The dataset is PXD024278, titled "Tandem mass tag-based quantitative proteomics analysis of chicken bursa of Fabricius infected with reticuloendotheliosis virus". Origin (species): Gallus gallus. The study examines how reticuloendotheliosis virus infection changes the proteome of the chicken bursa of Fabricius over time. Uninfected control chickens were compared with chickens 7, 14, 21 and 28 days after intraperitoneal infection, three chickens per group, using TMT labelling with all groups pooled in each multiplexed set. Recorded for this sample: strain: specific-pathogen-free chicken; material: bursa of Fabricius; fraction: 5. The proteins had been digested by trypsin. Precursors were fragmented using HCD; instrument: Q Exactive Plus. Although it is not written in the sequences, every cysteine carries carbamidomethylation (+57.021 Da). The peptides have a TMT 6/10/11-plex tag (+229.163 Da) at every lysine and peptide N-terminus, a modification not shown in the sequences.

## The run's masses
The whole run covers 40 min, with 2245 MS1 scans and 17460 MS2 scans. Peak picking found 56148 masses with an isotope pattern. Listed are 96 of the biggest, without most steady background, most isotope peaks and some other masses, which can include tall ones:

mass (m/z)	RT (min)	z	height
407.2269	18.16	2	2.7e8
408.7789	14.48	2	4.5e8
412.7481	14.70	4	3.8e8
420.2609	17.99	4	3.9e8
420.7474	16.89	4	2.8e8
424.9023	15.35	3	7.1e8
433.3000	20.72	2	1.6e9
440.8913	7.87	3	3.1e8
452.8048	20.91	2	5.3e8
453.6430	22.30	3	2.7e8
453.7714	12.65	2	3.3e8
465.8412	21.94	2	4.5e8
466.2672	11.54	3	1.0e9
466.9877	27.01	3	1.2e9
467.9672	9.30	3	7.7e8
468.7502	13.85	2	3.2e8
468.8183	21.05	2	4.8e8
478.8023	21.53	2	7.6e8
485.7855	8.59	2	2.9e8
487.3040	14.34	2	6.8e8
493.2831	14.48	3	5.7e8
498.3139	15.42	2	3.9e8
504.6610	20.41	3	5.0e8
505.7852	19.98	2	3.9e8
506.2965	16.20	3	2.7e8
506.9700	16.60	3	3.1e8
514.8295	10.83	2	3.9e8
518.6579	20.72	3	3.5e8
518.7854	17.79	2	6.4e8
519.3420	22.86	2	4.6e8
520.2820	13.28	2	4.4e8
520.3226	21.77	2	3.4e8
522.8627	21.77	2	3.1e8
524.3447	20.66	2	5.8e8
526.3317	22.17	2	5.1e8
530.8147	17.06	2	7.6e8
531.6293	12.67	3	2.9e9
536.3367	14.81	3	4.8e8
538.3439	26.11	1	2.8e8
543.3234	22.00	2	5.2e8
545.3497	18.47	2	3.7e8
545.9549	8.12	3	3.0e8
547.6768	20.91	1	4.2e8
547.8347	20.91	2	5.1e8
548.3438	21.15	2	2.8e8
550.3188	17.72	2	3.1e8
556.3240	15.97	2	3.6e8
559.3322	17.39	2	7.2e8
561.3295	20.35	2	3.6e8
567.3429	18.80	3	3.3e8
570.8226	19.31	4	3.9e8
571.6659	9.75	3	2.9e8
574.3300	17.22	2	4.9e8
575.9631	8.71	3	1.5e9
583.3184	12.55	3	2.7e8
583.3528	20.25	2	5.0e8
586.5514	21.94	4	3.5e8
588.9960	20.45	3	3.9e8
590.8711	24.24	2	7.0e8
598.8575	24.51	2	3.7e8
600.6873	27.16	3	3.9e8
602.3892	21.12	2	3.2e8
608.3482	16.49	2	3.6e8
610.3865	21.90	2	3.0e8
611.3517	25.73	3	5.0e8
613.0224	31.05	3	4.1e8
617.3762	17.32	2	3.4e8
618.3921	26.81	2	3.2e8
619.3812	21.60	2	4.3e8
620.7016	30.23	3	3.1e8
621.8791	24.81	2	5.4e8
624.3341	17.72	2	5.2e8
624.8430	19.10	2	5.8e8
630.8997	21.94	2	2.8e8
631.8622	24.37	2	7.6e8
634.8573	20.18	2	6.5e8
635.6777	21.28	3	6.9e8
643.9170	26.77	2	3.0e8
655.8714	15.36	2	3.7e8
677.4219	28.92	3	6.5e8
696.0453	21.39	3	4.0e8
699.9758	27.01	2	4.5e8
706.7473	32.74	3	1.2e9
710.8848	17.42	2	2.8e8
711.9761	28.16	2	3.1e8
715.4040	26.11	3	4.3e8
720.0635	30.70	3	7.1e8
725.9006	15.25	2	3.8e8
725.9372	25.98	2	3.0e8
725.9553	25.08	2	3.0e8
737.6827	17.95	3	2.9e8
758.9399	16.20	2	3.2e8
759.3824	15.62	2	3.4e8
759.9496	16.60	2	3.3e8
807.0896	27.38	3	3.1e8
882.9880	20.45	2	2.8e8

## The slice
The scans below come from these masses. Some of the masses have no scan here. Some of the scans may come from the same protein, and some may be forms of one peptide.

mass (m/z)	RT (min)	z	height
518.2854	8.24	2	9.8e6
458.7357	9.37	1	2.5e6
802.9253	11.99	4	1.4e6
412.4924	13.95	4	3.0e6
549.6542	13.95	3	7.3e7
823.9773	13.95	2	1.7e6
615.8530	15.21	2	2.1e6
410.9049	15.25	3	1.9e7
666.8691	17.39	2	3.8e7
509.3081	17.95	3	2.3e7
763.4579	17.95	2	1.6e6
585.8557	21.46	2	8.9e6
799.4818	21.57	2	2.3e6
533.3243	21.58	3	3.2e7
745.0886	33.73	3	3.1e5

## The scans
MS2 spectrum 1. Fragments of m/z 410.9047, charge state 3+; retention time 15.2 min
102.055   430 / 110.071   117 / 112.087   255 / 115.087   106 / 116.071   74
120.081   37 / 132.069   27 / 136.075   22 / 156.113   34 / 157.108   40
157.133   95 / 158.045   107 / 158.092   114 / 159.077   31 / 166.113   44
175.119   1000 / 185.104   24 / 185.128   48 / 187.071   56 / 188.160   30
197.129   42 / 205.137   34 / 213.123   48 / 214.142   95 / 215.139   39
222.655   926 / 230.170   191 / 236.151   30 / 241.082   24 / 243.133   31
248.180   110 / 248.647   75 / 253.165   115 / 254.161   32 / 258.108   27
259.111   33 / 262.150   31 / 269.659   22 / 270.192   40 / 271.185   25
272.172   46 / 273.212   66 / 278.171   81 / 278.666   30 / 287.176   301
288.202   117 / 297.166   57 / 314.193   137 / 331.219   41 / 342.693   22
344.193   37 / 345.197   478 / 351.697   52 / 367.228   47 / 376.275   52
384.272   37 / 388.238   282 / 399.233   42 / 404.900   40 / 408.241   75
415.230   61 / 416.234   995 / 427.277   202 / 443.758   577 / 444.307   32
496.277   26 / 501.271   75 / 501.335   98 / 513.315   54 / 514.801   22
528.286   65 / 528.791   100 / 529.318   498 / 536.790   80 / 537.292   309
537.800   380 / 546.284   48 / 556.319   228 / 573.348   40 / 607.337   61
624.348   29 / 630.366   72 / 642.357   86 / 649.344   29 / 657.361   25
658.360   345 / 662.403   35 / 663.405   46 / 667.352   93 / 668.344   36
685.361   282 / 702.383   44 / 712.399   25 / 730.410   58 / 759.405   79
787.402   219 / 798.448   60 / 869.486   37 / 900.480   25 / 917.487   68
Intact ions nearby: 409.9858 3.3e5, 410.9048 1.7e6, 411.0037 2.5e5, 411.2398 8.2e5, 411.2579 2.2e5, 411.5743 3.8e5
Possible identities:
  DALEELRR	0.99
Protein: PML nuclear body scaffold (PML, A0A8V0ZPR8)
Assignments: imm E 102.055 | imm R-NH3 112.087 | y1-H2O+ 157.108 | int AL-CO 157.133 | y1-NH3+ 158.092 | y2++ 166.113 | y1+ 175.119 | int AL 185.128 | y3-NH3++ 214.142 | int LE-CO 215.139 | y3++ 222.655 | tag ion 230.170 | int LE 243.133 | int LR 270.192 | y4-H2O++ 278.171 | y4-NH3++ 278.666 | y4++ 287.176 | y2-NH3+ 314.193 | y2+ 331.219 | y5-H2O++ 342.693 | b1+ 345.197 | y5++ 351.697 | a2+ 388.238 | y6-H2O++ 399.233 | precursor-H2O+++ 404.900 | y6++ 408.241 | b2+ 416.234 | y3-NH3+ 427.277 | y7++ 443.758 | y3+ 444.307 | b3+ 529.318 | y4-NH3+ 556.319 | y4+ 573.348 | a4+ 630.366 | b4+ 658.360 | y5-NH3+ 685.361 | y5+ 702.383 | a5+ 759.405 | b5+ 787.402 | y6-NH3+ 798.448 | y7-NH3+ 869.486 | b6+ 900.480

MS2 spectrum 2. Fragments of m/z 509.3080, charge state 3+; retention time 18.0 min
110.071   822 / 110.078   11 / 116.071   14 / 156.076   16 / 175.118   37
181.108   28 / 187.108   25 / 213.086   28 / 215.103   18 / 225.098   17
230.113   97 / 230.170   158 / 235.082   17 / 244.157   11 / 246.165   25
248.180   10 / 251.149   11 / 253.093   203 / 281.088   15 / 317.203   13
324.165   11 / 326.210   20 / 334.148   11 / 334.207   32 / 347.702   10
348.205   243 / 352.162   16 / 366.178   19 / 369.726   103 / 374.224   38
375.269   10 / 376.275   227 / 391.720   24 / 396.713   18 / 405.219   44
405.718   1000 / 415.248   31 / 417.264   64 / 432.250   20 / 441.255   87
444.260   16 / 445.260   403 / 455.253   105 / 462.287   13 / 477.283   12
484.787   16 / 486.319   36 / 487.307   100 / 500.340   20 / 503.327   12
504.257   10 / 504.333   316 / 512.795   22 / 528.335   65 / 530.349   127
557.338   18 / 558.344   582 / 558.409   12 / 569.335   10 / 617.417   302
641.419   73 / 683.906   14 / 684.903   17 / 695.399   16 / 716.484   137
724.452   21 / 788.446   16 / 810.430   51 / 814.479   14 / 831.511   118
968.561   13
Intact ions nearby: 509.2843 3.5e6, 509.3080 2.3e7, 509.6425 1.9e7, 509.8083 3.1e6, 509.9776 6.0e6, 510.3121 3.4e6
Possible identities:
  SGAIHDVLQK	0.99
Protein: Kinectin (KTN1, Q90631)
Assignments: imm H 110.071 | int DV-CO 187.108 | int DV 215.103 | int HD-CO 225.098 | tag ion 230.170 | y2-NH3++ 244.157 | int IH 251.149 | int HD 253.093 | b1+ 317.203 | b5++ 348.205 | int HDV 352.162 | int IHD 366.178 | b2+ 374.224 | y1+ 376.275 | b6-H2O++ 396.713 | b6++ 405.718 | a3+ 417.264 | b3+ 445.260 | b7++ 455.253 | y6++ 484.787 | y2-H2O+ 486.319 | y2-NH3+ 487.307 | y2+ 504.333 | a4+ 530.349 | b4+ 558.344 | y3+ 617.417 | b5+ 695.399 | y4+ 716.484 | b6+ 810.430 | y5-NH3+ 814.479 | y5+ 831.511

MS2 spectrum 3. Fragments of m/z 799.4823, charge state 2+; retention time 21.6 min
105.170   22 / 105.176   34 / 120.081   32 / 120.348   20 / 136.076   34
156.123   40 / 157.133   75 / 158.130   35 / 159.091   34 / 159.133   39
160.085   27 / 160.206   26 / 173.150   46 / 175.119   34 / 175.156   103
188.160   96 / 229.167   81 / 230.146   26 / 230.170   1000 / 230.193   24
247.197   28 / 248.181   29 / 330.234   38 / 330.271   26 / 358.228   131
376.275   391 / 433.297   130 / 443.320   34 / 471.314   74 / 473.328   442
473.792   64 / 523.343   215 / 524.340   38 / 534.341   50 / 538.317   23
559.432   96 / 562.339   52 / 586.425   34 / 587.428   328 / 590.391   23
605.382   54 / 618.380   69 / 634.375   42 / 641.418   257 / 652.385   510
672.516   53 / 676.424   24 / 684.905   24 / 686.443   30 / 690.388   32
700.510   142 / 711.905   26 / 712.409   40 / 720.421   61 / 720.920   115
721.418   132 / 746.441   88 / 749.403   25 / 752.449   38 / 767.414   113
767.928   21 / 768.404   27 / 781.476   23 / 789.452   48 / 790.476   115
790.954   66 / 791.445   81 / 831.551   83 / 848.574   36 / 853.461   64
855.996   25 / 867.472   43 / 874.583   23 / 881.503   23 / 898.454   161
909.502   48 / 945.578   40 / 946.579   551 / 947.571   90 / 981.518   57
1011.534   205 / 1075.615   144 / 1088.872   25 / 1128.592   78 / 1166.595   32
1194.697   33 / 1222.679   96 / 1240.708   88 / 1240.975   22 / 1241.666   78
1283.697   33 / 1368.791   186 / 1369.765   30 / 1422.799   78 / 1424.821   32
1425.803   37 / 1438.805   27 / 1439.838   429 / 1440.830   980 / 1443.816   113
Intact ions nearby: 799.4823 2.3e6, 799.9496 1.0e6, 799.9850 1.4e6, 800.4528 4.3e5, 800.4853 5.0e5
Possible identities:
  KIMDEFK	0.99
Protein: Vigilin (HDLBP, P81021)
Assignments: imm F 120.081 | tag ion 230.170 | y1+ 376.275 | b4++ 473.792 | y2+ 523.343 | b5++ 538.317 | a1+ 559.432 | b1+ 587.428 | y3-H2O+ 634.375 | y3+ 652.385 | a2+ 672.516 | b2+ 700.510 | y4-H2O+ 749.403 | y4+ 767.414 | precursor-H2O++ 790.476 | b3+ 831.551 | y5+ 898.454 | b4+ 946.579 | y6+ 1011.534 | b5+ 1075.615 | a6+ 1194.697 | b6+ 1222.679
Another precursor seems to contribute: QLFQYQEGK, 2+, precursor 799.95. Ions: y2+ 433.297 | b2+ 471.314 | y3+ 562.339 | b3+ 618.380 | b4+ 746.441 | y5+ 853.461 | b5+ 909.502 | y6+ 981.518 | y7+ 1128.592 | b7+ 1166.595 | y8+ 1241.666

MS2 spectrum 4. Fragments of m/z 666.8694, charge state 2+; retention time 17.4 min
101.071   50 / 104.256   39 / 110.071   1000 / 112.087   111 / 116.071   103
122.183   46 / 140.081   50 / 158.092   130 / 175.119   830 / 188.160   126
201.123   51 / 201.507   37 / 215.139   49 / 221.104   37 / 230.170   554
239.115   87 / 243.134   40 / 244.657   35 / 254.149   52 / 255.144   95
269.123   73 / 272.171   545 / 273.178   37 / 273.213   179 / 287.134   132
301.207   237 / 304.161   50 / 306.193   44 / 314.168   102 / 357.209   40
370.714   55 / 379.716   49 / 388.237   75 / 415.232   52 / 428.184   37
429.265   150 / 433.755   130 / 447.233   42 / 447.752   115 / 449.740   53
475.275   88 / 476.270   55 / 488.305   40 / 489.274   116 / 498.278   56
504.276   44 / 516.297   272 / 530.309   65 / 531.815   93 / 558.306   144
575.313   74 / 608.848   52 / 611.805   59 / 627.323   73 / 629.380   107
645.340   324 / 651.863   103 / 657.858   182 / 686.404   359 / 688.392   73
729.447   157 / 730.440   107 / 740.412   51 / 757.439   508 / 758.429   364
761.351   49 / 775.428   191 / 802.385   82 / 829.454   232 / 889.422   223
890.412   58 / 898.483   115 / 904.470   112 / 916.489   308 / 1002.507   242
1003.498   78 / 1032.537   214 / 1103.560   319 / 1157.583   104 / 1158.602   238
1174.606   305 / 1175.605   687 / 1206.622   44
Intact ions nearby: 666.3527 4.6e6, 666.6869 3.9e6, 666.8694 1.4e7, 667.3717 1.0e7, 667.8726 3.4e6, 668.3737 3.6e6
Possible identities:
  AQESLASLER	0.99
Protein: Kinectin (KTN1, Q90631)
Assignments: imm Q 101.071 | imm R-NH3 112.087 | y1-NH3+ 158.092 | y1+ 175.119 | tag ion 230.170 | a1+ 273.213 | y2-NH3+ 287.134 | b1+ 301.207 | y2+ 304.161 | b2+ 429.265 | y4+ 504.276 | a3+ 530.309 | b3+ 558.306 | y5+ 575.313 | b4-H2O+ 627.323 | b4+ 645.340 | precursor-H2O++ 657.858 | y6+ 688.392 | b5-H2O+ 740.412 | b5+ 758.429 | y7+ 775.428 | b6+ 829.454 | b7-H2O+ 898.483 | y8+ 904.470 | b7+ 916.489 | y9+ 1032.537

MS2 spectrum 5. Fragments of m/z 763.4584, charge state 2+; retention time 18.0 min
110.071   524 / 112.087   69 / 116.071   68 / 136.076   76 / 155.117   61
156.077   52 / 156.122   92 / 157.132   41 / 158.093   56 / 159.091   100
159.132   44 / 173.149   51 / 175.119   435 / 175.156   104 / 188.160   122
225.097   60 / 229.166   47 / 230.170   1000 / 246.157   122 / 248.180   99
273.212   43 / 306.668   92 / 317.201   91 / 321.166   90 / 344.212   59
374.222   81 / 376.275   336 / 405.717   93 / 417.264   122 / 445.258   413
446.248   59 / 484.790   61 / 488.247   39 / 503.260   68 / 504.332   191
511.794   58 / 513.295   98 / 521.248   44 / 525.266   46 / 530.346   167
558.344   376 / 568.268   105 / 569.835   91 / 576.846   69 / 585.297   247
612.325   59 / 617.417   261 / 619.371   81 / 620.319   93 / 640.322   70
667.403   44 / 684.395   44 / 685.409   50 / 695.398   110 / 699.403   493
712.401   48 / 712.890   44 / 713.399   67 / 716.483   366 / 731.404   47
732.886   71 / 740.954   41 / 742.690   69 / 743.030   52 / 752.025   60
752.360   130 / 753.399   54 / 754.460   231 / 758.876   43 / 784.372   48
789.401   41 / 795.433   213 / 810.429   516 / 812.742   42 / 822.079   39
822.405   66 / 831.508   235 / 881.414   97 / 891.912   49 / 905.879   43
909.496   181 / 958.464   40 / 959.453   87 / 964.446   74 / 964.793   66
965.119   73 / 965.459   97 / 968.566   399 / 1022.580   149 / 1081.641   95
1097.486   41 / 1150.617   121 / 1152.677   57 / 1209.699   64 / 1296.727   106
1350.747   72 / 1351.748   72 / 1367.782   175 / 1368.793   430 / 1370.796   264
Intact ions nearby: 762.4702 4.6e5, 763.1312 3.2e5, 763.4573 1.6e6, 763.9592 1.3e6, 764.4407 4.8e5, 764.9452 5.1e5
Same neutral mass as scan 2, in a different charge state and at about the same time. Shared peaks include that scan's b6+, b6++, y1+, y2+, y3+, y4+, y5+ and y6++.
Possible identities:
  SGAIHDVLQK	0.99
Protein: Kinectin (KTN1, Q90631)
Assignments: imm H 110.071 | tag ion 230.170 | b1+ 317.201 | b2+ 374.222 | y1+ 376.275 | b6++ 405.717 | a3+ 417.264 | b3+ 445.258 | b7-H2O++ 446.248 | y6++ 484.790 | y2+ 504.332 | b8++ 511.794 | a4+ 530.346 | b4+ 558.344 | y8++ 576.846 | y3+ 617.417 | a5+ 667.403 | b5+ 695.398 | y4+ 716.483 | precursor-H2O++ 754.460 | b6+ 810.429 | y5+ 831.508 | b7+ 909.496 | y6+ 968.566 | b8+ 1022.580 | y7+ 1081.641 | y8+ 1152.677 | y9+ 1209.699

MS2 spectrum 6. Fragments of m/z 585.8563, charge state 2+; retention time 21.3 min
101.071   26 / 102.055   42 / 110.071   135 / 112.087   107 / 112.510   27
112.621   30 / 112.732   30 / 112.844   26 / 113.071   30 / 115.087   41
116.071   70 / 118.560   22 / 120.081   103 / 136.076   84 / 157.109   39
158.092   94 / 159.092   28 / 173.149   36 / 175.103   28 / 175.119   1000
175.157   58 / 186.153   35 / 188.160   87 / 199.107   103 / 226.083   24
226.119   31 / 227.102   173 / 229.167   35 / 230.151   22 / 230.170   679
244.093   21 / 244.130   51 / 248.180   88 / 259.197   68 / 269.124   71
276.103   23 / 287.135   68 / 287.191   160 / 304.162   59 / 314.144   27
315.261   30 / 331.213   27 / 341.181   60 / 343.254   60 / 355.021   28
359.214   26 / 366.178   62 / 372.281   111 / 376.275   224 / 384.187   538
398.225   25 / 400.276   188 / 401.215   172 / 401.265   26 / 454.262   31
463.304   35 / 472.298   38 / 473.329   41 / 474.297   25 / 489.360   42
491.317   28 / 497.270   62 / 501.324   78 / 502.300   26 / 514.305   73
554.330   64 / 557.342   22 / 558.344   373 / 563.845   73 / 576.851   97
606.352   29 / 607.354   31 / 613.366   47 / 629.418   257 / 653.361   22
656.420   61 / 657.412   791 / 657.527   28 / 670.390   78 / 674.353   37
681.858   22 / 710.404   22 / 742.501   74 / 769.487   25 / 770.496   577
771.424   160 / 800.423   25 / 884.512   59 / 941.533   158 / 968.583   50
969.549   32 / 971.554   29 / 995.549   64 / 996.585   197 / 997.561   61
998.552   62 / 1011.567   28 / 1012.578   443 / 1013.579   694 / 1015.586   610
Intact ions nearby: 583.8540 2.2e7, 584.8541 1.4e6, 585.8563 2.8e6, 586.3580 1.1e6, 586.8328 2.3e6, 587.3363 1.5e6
Possible identities:
  GLTGVLPER	0.99
Protein: Ubiquitin-like domain-containing CTD phosphatase 1 (UBLCP1, Q5ZJJ8)
Assignments: imm E 102.055 | imm R-NH3 112.087 | y1-H2O+ 157.109 | y1-NH3+ 158.092 | y1+ 175.119 | int PE-CO 199.107 | int PE 227.102 | tag ion 230.170 | a1+ 259.197 | y2-NH3+ 287.135 | b1+ 287.191 | y2+ 304.162 | a2+ 372.281 | y3-NH3+ 384.187 | b2+ 400.276 | y3+ 401.215 | a3+ 473.329 | y4-NH3+ 497.270 | b3+ 501.324 | b4+ 558.344 | precursor-H2O++ 576.851 | y5+ 613.366 | a5+ 629.418 | y6-NH3+ 653.361 | b5+ 657.412 | y6+ 670.390 | a6+ 742.501 | b6+ 770.496 | y8+ 884.512 | b8+ 996.585

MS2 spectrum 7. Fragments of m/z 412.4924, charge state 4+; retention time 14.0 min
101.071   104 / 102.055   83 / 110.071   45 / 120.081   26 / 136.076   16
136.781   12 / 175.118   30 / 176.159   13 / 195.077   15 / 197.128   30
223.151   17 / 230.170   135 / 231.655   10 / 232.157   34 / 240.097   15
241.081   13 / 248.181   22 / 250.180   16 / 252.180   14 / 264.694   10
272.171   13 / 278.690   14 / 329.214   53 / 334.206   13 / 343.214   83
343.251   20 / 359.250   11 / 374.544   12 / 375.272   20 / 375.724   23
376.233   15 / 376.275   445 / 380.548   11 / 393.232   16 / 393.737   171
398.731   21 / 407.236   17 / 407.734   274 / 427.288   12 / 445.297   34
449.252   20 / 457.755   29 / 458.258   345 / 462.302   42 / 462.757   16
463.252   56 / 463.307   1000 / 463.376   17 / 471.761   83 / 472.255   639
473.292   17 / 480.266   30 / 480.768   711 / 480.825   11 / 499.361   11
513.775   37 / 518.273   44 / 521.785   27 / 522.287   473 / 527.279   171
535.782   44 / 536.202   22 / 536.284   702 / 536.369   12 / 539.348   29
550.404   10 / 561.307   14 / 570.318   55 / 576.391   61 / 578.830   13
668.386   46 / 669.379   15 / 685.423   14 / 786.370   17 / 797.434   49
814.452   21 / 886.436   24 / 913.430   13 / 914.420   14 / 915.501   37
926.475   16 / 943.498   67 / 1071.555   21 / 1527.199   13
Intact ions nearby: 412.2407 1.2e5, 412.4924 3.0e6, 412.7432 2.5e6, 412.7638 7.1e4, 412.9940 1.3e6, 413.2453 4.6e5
Possible identities:
  LRGEEEQISK	0.99
Protein: Kinectin (KTN1, Q90631)
Assignments: imm Q 101.071 | imm E 102.055 | y2-H2O++ 223.151 | tag ion 230.170 | y2++ 232.157 | b2++ 250.180 | b3++ 278.690 | b4-H2O++ 334.206 | b4++ 343.214 | b1+ 343.251 | y1-NH3+ 359.250 | y1+ 376.275 | b5-H2O++ 398.731 | b5++ 407.734 | y2-H2O+ 445.297 | b6-H2O++ 463.252 | y2+ 463.307 | b6++ 472.255 | b2+ 499.361 | b7-H2O++ 527.279 | b7++ 536.284 | b3-NH3+ 539.348 | y3+ 576.391 | b4-NH3+ 668.386 | b4+ 685.423 | b5-NH3+ 797.434 | b5+ 814.452 | a6+ 915.501 | b6-NH3+ 926.475 | b6+ 943.498 | b7+ 1071.555

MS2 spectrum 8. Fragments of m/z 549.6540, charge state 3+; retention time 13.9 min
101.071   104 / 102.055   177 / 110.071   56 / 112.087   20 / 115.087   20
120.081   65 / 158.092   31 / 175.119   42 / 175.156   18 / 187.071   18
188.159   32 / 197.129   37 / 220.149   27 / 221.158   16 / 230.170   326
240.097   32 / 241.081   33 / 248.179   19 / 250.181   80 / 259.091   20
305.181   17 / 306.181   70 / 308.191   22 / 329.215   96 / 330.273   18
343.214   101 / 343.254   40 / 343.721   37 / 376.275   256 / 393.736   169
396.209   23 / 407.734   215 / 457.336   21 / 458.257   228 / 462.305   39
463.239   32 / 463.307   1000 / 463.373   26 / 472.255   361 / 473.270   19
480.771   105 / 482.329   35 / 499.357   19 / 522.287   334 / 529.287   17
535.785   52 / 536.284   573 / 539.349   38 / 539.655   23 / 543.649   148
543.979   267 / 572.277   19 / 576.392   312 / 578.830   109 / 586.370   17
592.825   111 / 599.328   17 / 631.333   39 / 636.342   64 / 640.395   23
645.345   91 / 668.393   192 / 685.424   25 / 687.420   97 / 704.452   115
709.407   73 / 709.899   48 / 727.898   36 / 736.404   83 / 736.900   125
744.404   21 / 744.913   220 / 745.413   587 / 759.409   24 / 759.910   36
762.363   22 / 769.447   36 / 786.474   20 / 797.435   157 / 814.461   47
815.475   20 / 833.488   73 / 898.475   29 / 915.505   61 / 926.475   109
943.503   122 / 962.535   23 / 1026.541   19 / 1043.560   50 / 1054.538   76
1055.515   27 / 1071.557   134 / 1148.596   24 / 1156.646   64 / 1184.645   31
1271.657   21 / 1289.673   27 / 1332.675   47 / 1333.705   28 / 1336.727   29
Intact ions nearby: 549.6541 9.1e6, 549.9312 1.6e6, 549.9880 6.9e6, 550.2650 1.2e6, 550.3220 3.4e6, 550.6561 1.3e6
The same neutral mass as scan 7, at another charge and at about the same time. Recurring here: scan 7's b5++, b6+, b6++, b7+, b7++, y1+, y2+ and y3+.
Possible identities:
  LRGEEEQISK	0.99
Protein: Kinectin (KTN1, Q90631)
Assignments: imm Q 101.071 | imm E 102.055 | imm R-NH3 112.087 | int GE 187.071 | tag ion 230.170 | int EE-H2O 241.081 | b2++ 250.181 | int EE 259.091 | b4++ 343.214 | b1+ 343.254 | y4-H2O++ 343.721 | y1+ 376.275 | b5++ 407.734 | y2+ 463.307 | b6++ 472.255 | b2-NH3+ 482.329 | b2+ 499.357 | b7++ 536.284 | b3-NH3+ 539.349 | precursor-H2O+++ 543.649 | precursor-NH3+++ 543.979 | y3+ 576.392 | b8++ 592.825 | b9++ 636.342 | b4-NH3+ 668.393 | b4+ 685.424 | y4-NH3+ 687.420 | y4+ 704.452 | b5-NH3+ 797.435 | b5+ 814.461 | y5-H2O+ 815.475 | y5+ 833.488 | a6+ 915.505 | b6-NH3+ 926.475 | b6+ 943.503 | y6+ 962.535 | a7+ 1043.560 | b7-NH3+ 1054.538 | b7+ 1071.557 | y8+ 1148.596 | a8+ 1156.646 | b8+ 1184.645

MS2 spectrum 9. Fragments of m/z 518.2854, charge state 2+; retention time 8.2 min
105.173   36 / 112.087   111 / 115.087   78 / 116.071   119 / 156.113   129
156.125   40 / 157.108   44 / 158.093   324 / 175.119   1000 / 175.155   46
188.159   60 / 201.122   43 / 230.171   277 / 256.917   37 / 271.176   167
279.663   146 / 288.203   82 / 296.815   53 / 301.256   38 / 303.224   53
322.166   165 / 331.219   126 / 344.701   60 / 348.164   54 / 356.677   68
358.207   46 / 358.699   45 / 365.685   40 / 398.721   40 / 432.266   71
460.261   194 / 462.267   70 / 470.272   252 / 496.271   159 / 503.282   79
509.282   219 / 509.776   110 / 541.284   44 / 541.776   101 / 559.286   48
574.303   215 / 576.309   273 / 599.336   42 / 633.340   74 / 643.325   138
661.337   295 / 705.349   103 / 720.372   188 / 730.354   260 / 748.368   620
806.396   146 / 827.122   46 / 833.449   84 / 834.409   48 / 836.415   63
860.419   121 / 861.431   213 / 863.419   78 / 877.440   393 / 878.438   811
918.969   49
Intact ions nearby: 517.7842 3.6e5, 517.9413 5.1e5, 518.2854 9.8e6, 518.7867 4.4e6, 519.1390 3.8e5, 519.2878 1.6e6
Possible identities:
  TENSSLR	0.99
Protein: Kinectin (KTN1, Q90631)
Assignments: imm R-NH3 112.087 | y1-H2O+ 157.108 | y1-NH3+ 158.093 | y1+ 175.119 | int SL 201.122 | tag ion 230.171 | y2-NH3+ 271.176 | y2+ 288.203 | a1+ 303.224 | b1+ 331.219 | y3-NH3+ 358.207 | a2+ 432.266 | b2+ 460.261 | y4+ 462.267 | precursor-H2O++ 509.282 | precursor-NH3++ 509.776 | y5-NH3+ 559.286 | b3+ 574.303 | y5+ 576.309 | a4+ 633.340 | b4-H2O+ 643.325 | b4+ 661.337 | y6+ 705.349 | a5+ 720.372 | b5-H2O+ 730.354 | b5+ 748.368

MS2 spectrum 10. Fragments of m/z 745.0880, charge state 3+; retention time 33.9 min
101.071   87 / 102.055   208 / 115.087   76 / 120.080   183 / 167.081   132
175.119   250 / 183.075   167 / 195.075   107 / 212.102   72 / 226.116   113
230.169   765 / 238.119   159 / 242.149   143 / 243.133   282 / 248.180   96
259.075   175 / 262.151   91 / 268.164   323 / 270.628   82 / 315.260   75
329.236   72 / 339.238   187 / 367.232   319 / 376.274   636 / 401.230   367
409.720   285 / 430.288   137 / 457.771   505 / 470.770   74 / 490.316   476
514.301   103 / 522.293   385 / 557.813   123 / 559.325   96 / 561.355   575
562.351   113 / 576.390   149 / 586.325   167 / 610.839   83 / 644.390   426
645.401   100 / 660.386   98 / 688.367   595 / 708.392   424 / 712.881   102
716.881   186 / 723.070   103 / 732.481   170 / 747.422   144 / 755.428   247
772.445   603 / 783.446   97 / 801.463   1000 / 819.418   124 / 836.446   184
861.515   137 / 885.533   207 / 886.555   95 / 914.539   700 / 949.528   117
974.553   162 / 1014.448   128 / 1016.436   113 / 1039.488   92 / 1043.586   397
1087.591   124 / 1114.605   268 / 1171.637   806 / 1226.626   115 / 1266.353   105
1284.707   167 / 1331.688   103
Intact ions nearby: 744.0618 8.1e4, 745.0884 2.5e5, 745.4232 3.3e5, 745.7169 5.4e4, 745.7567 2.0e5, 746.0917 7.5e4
Possible identities:
  TVEELLEAGLIQM(+15.99)ANK	0.99
Protein: Kinectin (KTN1, Q90631)
Assignments: imm Q 101.071 | imm E 102.055 | tag ion 230.169 | int IQ 242.149 | int EL 243.133 | y1+ 376.274 | b2+ 430.288 | y2+ 490.316 | b3+ 559.325 | y3+ 561.355 | y4-CH4SO+ 644.390 | b4+ 688.367 | y4+ 708.392 | y5-CH4SO+ 772.445 | b5-H2O+ 783.446 | b5+ 801.463 | y5-NH3+ 819.418 | y5+ 836.446 | y6-CH4SO+ 885.533 | b6+ 914.539 | y6+ 949.528 | b7+ 1043.586 | b8+ 1114.605 | b9+ 1171.637 | b10+ 1284.707

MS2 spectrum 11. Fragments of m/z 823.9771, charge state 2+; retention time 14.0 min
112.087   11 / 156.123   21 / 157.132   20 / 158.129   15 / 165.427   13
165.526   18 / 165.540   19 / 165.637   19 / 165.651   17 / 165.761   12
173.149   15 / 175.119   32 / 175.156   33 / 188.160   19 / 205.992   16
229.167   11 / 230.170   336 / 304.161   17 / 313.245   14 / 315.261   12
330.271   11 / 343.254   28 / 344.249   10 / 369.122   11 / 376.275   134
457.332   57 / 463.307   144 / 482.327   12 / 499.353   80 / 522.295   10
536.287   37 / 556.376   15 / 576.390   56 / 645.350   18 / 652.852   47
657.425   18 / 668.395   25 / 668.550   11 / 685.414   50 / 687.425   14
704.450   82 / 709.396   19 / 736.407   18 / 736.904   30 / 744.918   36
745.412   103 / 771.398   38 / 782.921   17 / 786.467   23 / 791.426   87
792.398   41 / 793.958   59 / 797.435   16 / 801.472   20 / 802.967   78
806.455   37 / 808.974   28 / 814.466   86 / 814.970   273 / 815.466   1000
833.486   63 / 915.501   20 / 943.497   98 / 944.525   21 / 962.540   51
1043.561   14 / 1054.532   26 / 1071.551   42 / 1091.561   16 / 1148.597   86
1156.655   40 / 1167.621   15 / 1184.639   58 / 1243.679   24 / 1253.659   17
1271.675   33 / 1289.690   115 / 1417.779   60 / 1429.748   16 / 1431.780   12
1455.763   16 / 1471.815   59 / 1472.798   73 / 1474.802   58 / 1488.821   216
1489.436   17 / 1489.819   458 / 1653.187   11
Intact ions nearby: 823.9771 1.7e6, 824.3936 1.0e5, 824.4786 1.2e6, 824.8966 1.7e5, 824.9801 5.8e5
Same neutral mass as scan 8, at another charge and at about the same time. Shared peaks include scan 8's b8+, y1+, y2+, y3+, y4+, y5+, y6+ and y8+.
Possible identities:
  LRGEEEQISK	0.99
Protein: Kinectin (KTN1, Q90631)
Assignments: imm R-NH3 112.087 | tag ion 230.170 | a1+ 315.261 | b1+ 343.254 | y1+ 376.275 | y2+ 463.307 | b2-NH3+ 482.327 | b2+ 499.353 | b7++ 536.287 | b3+ 556.376 | y3+ 576.390 | y9++ 652.852 | a4+ 657.425 | b4-NH3+ 668.395 | b4+ 685.414 | y4-NH3+ 687.425 | y4+ 704.450 | a5+ 786.467 | b5-NH3+ 797.435 | b5+ 814.466 | precursor-H2O++ 814.970 | precursor-NH3++ 815.466 | y5+ 833.486 | a6+ 915.501 | b6+ 943.497 | y6-H2O+ 944.525 | y6+ 962.540 | a7+ 1043.561 | b7-NH3+ 1054.532 | b7+ 1071.551 | y7+ 1091.561 | y8+ 1148.597 | a8+ 1156.655 | b8-NH3+ 1167.621 | b8+ 1184.639 | a9+ 1243.679 | b9-H2O+ 1253.659 | b9+ 1271.675

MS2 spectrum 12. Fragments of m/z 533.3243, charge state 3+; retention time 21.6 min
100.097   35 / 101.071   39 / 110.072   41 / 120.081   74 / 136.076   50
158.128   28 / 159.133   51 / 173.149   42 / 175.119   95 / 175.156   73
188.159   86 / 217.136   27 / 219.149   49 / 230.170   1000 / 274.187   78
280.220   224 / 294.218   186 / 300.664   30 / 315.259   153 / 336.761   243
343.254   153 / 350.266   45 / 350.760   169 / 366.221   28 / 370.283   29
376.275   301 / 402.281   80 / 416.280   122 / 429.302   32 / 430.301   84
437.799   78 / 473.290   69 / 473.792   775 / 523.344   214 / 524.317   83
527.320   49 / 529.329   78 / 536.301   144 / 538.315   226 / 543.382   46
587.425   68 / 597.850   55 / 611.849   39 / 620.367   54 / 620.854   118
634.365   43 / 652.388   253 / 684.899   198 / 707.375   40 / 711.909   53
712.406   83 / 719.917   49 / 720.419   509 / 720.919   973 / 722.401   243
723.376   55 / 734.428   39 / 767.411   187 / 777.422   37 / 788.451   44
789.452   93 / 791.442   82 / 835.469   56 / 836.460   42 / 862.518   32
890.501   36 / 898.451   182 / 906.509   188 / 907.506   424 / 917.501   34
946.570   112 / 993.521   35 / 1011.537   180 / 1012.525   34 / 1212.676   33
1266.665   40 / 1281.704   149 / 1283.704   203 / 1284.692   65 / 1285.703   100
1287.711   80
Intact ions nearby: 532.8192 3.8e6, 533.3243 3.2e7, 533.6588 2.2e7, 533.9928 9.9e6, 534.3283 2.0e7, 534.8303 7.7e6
Same neutral mass as scan 3, at another charge and at about the same time. Recurring here: scan 3's b4++, b5++, y1+, y2+, y3+, y4+, y5+ and y6+.
Possible identities:
  KIMDEFK	0.99
Protein: Vigilin (HDLBP, P81021)
Assignments: imm F 120.081 | tag ion 230.170 | b1++ 294.218 | b2++ 350.760 | y1+ 376.275 | b3++ 416.280 | b4++ 473.792 | y2+ 523.344 | precursor-H2O+++ 527.320 | b5++ 538.315 | b1+ 587.425 | b6++ 611.849 | y3+ 652.388 | y4+ 767.411 | y5+ 898.451 | b4+ 946.570 | y6-H2O+ 993.521 | y6+ 1011.537

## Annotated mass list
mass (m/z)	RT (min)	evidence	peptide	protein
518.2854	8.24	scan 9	TENSSLR	KTN1
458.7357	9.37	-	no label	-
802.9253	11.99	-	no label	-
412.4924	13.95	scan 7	LRGEEEQISK	KTN1
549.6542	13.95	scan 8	LRGEEEQISK	KTN1
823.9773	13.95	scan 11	LRGEEEQISK	KTN1
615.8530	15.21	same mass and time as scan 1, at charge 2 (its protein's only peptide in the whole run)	DALEELRR	PML (rests on one peptide)
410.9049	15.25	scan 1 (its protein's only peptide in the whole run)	DALEELRR	PML (rests on one peptide)
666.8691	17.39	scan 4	AQESLASLER	KTN1
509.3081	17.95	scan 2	SGAIHDVLQK	KTN1
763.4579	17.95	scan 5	SGAIHDVLQK	KTN1
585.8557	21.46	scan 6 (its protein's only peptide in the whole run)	GLTGVLPER	UBLCP1 (rests on one peptide)
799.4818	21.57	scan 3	KIMDEFK	HDLBP
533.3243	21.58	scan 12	KIMDEFK	HDLBP
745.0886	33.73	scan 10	TVEELLEAGLIQM(+15.99)ANK	KTN1

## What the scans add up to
- Scans 2, 4, 5, 7, 8, 9, 10 and 11: 5 peptides of Kinectin (KTN1, Q90631). These scans cover residues 306-315, 749-764, 773-779, 941-950 and 1292-1301 of its 1364 residues.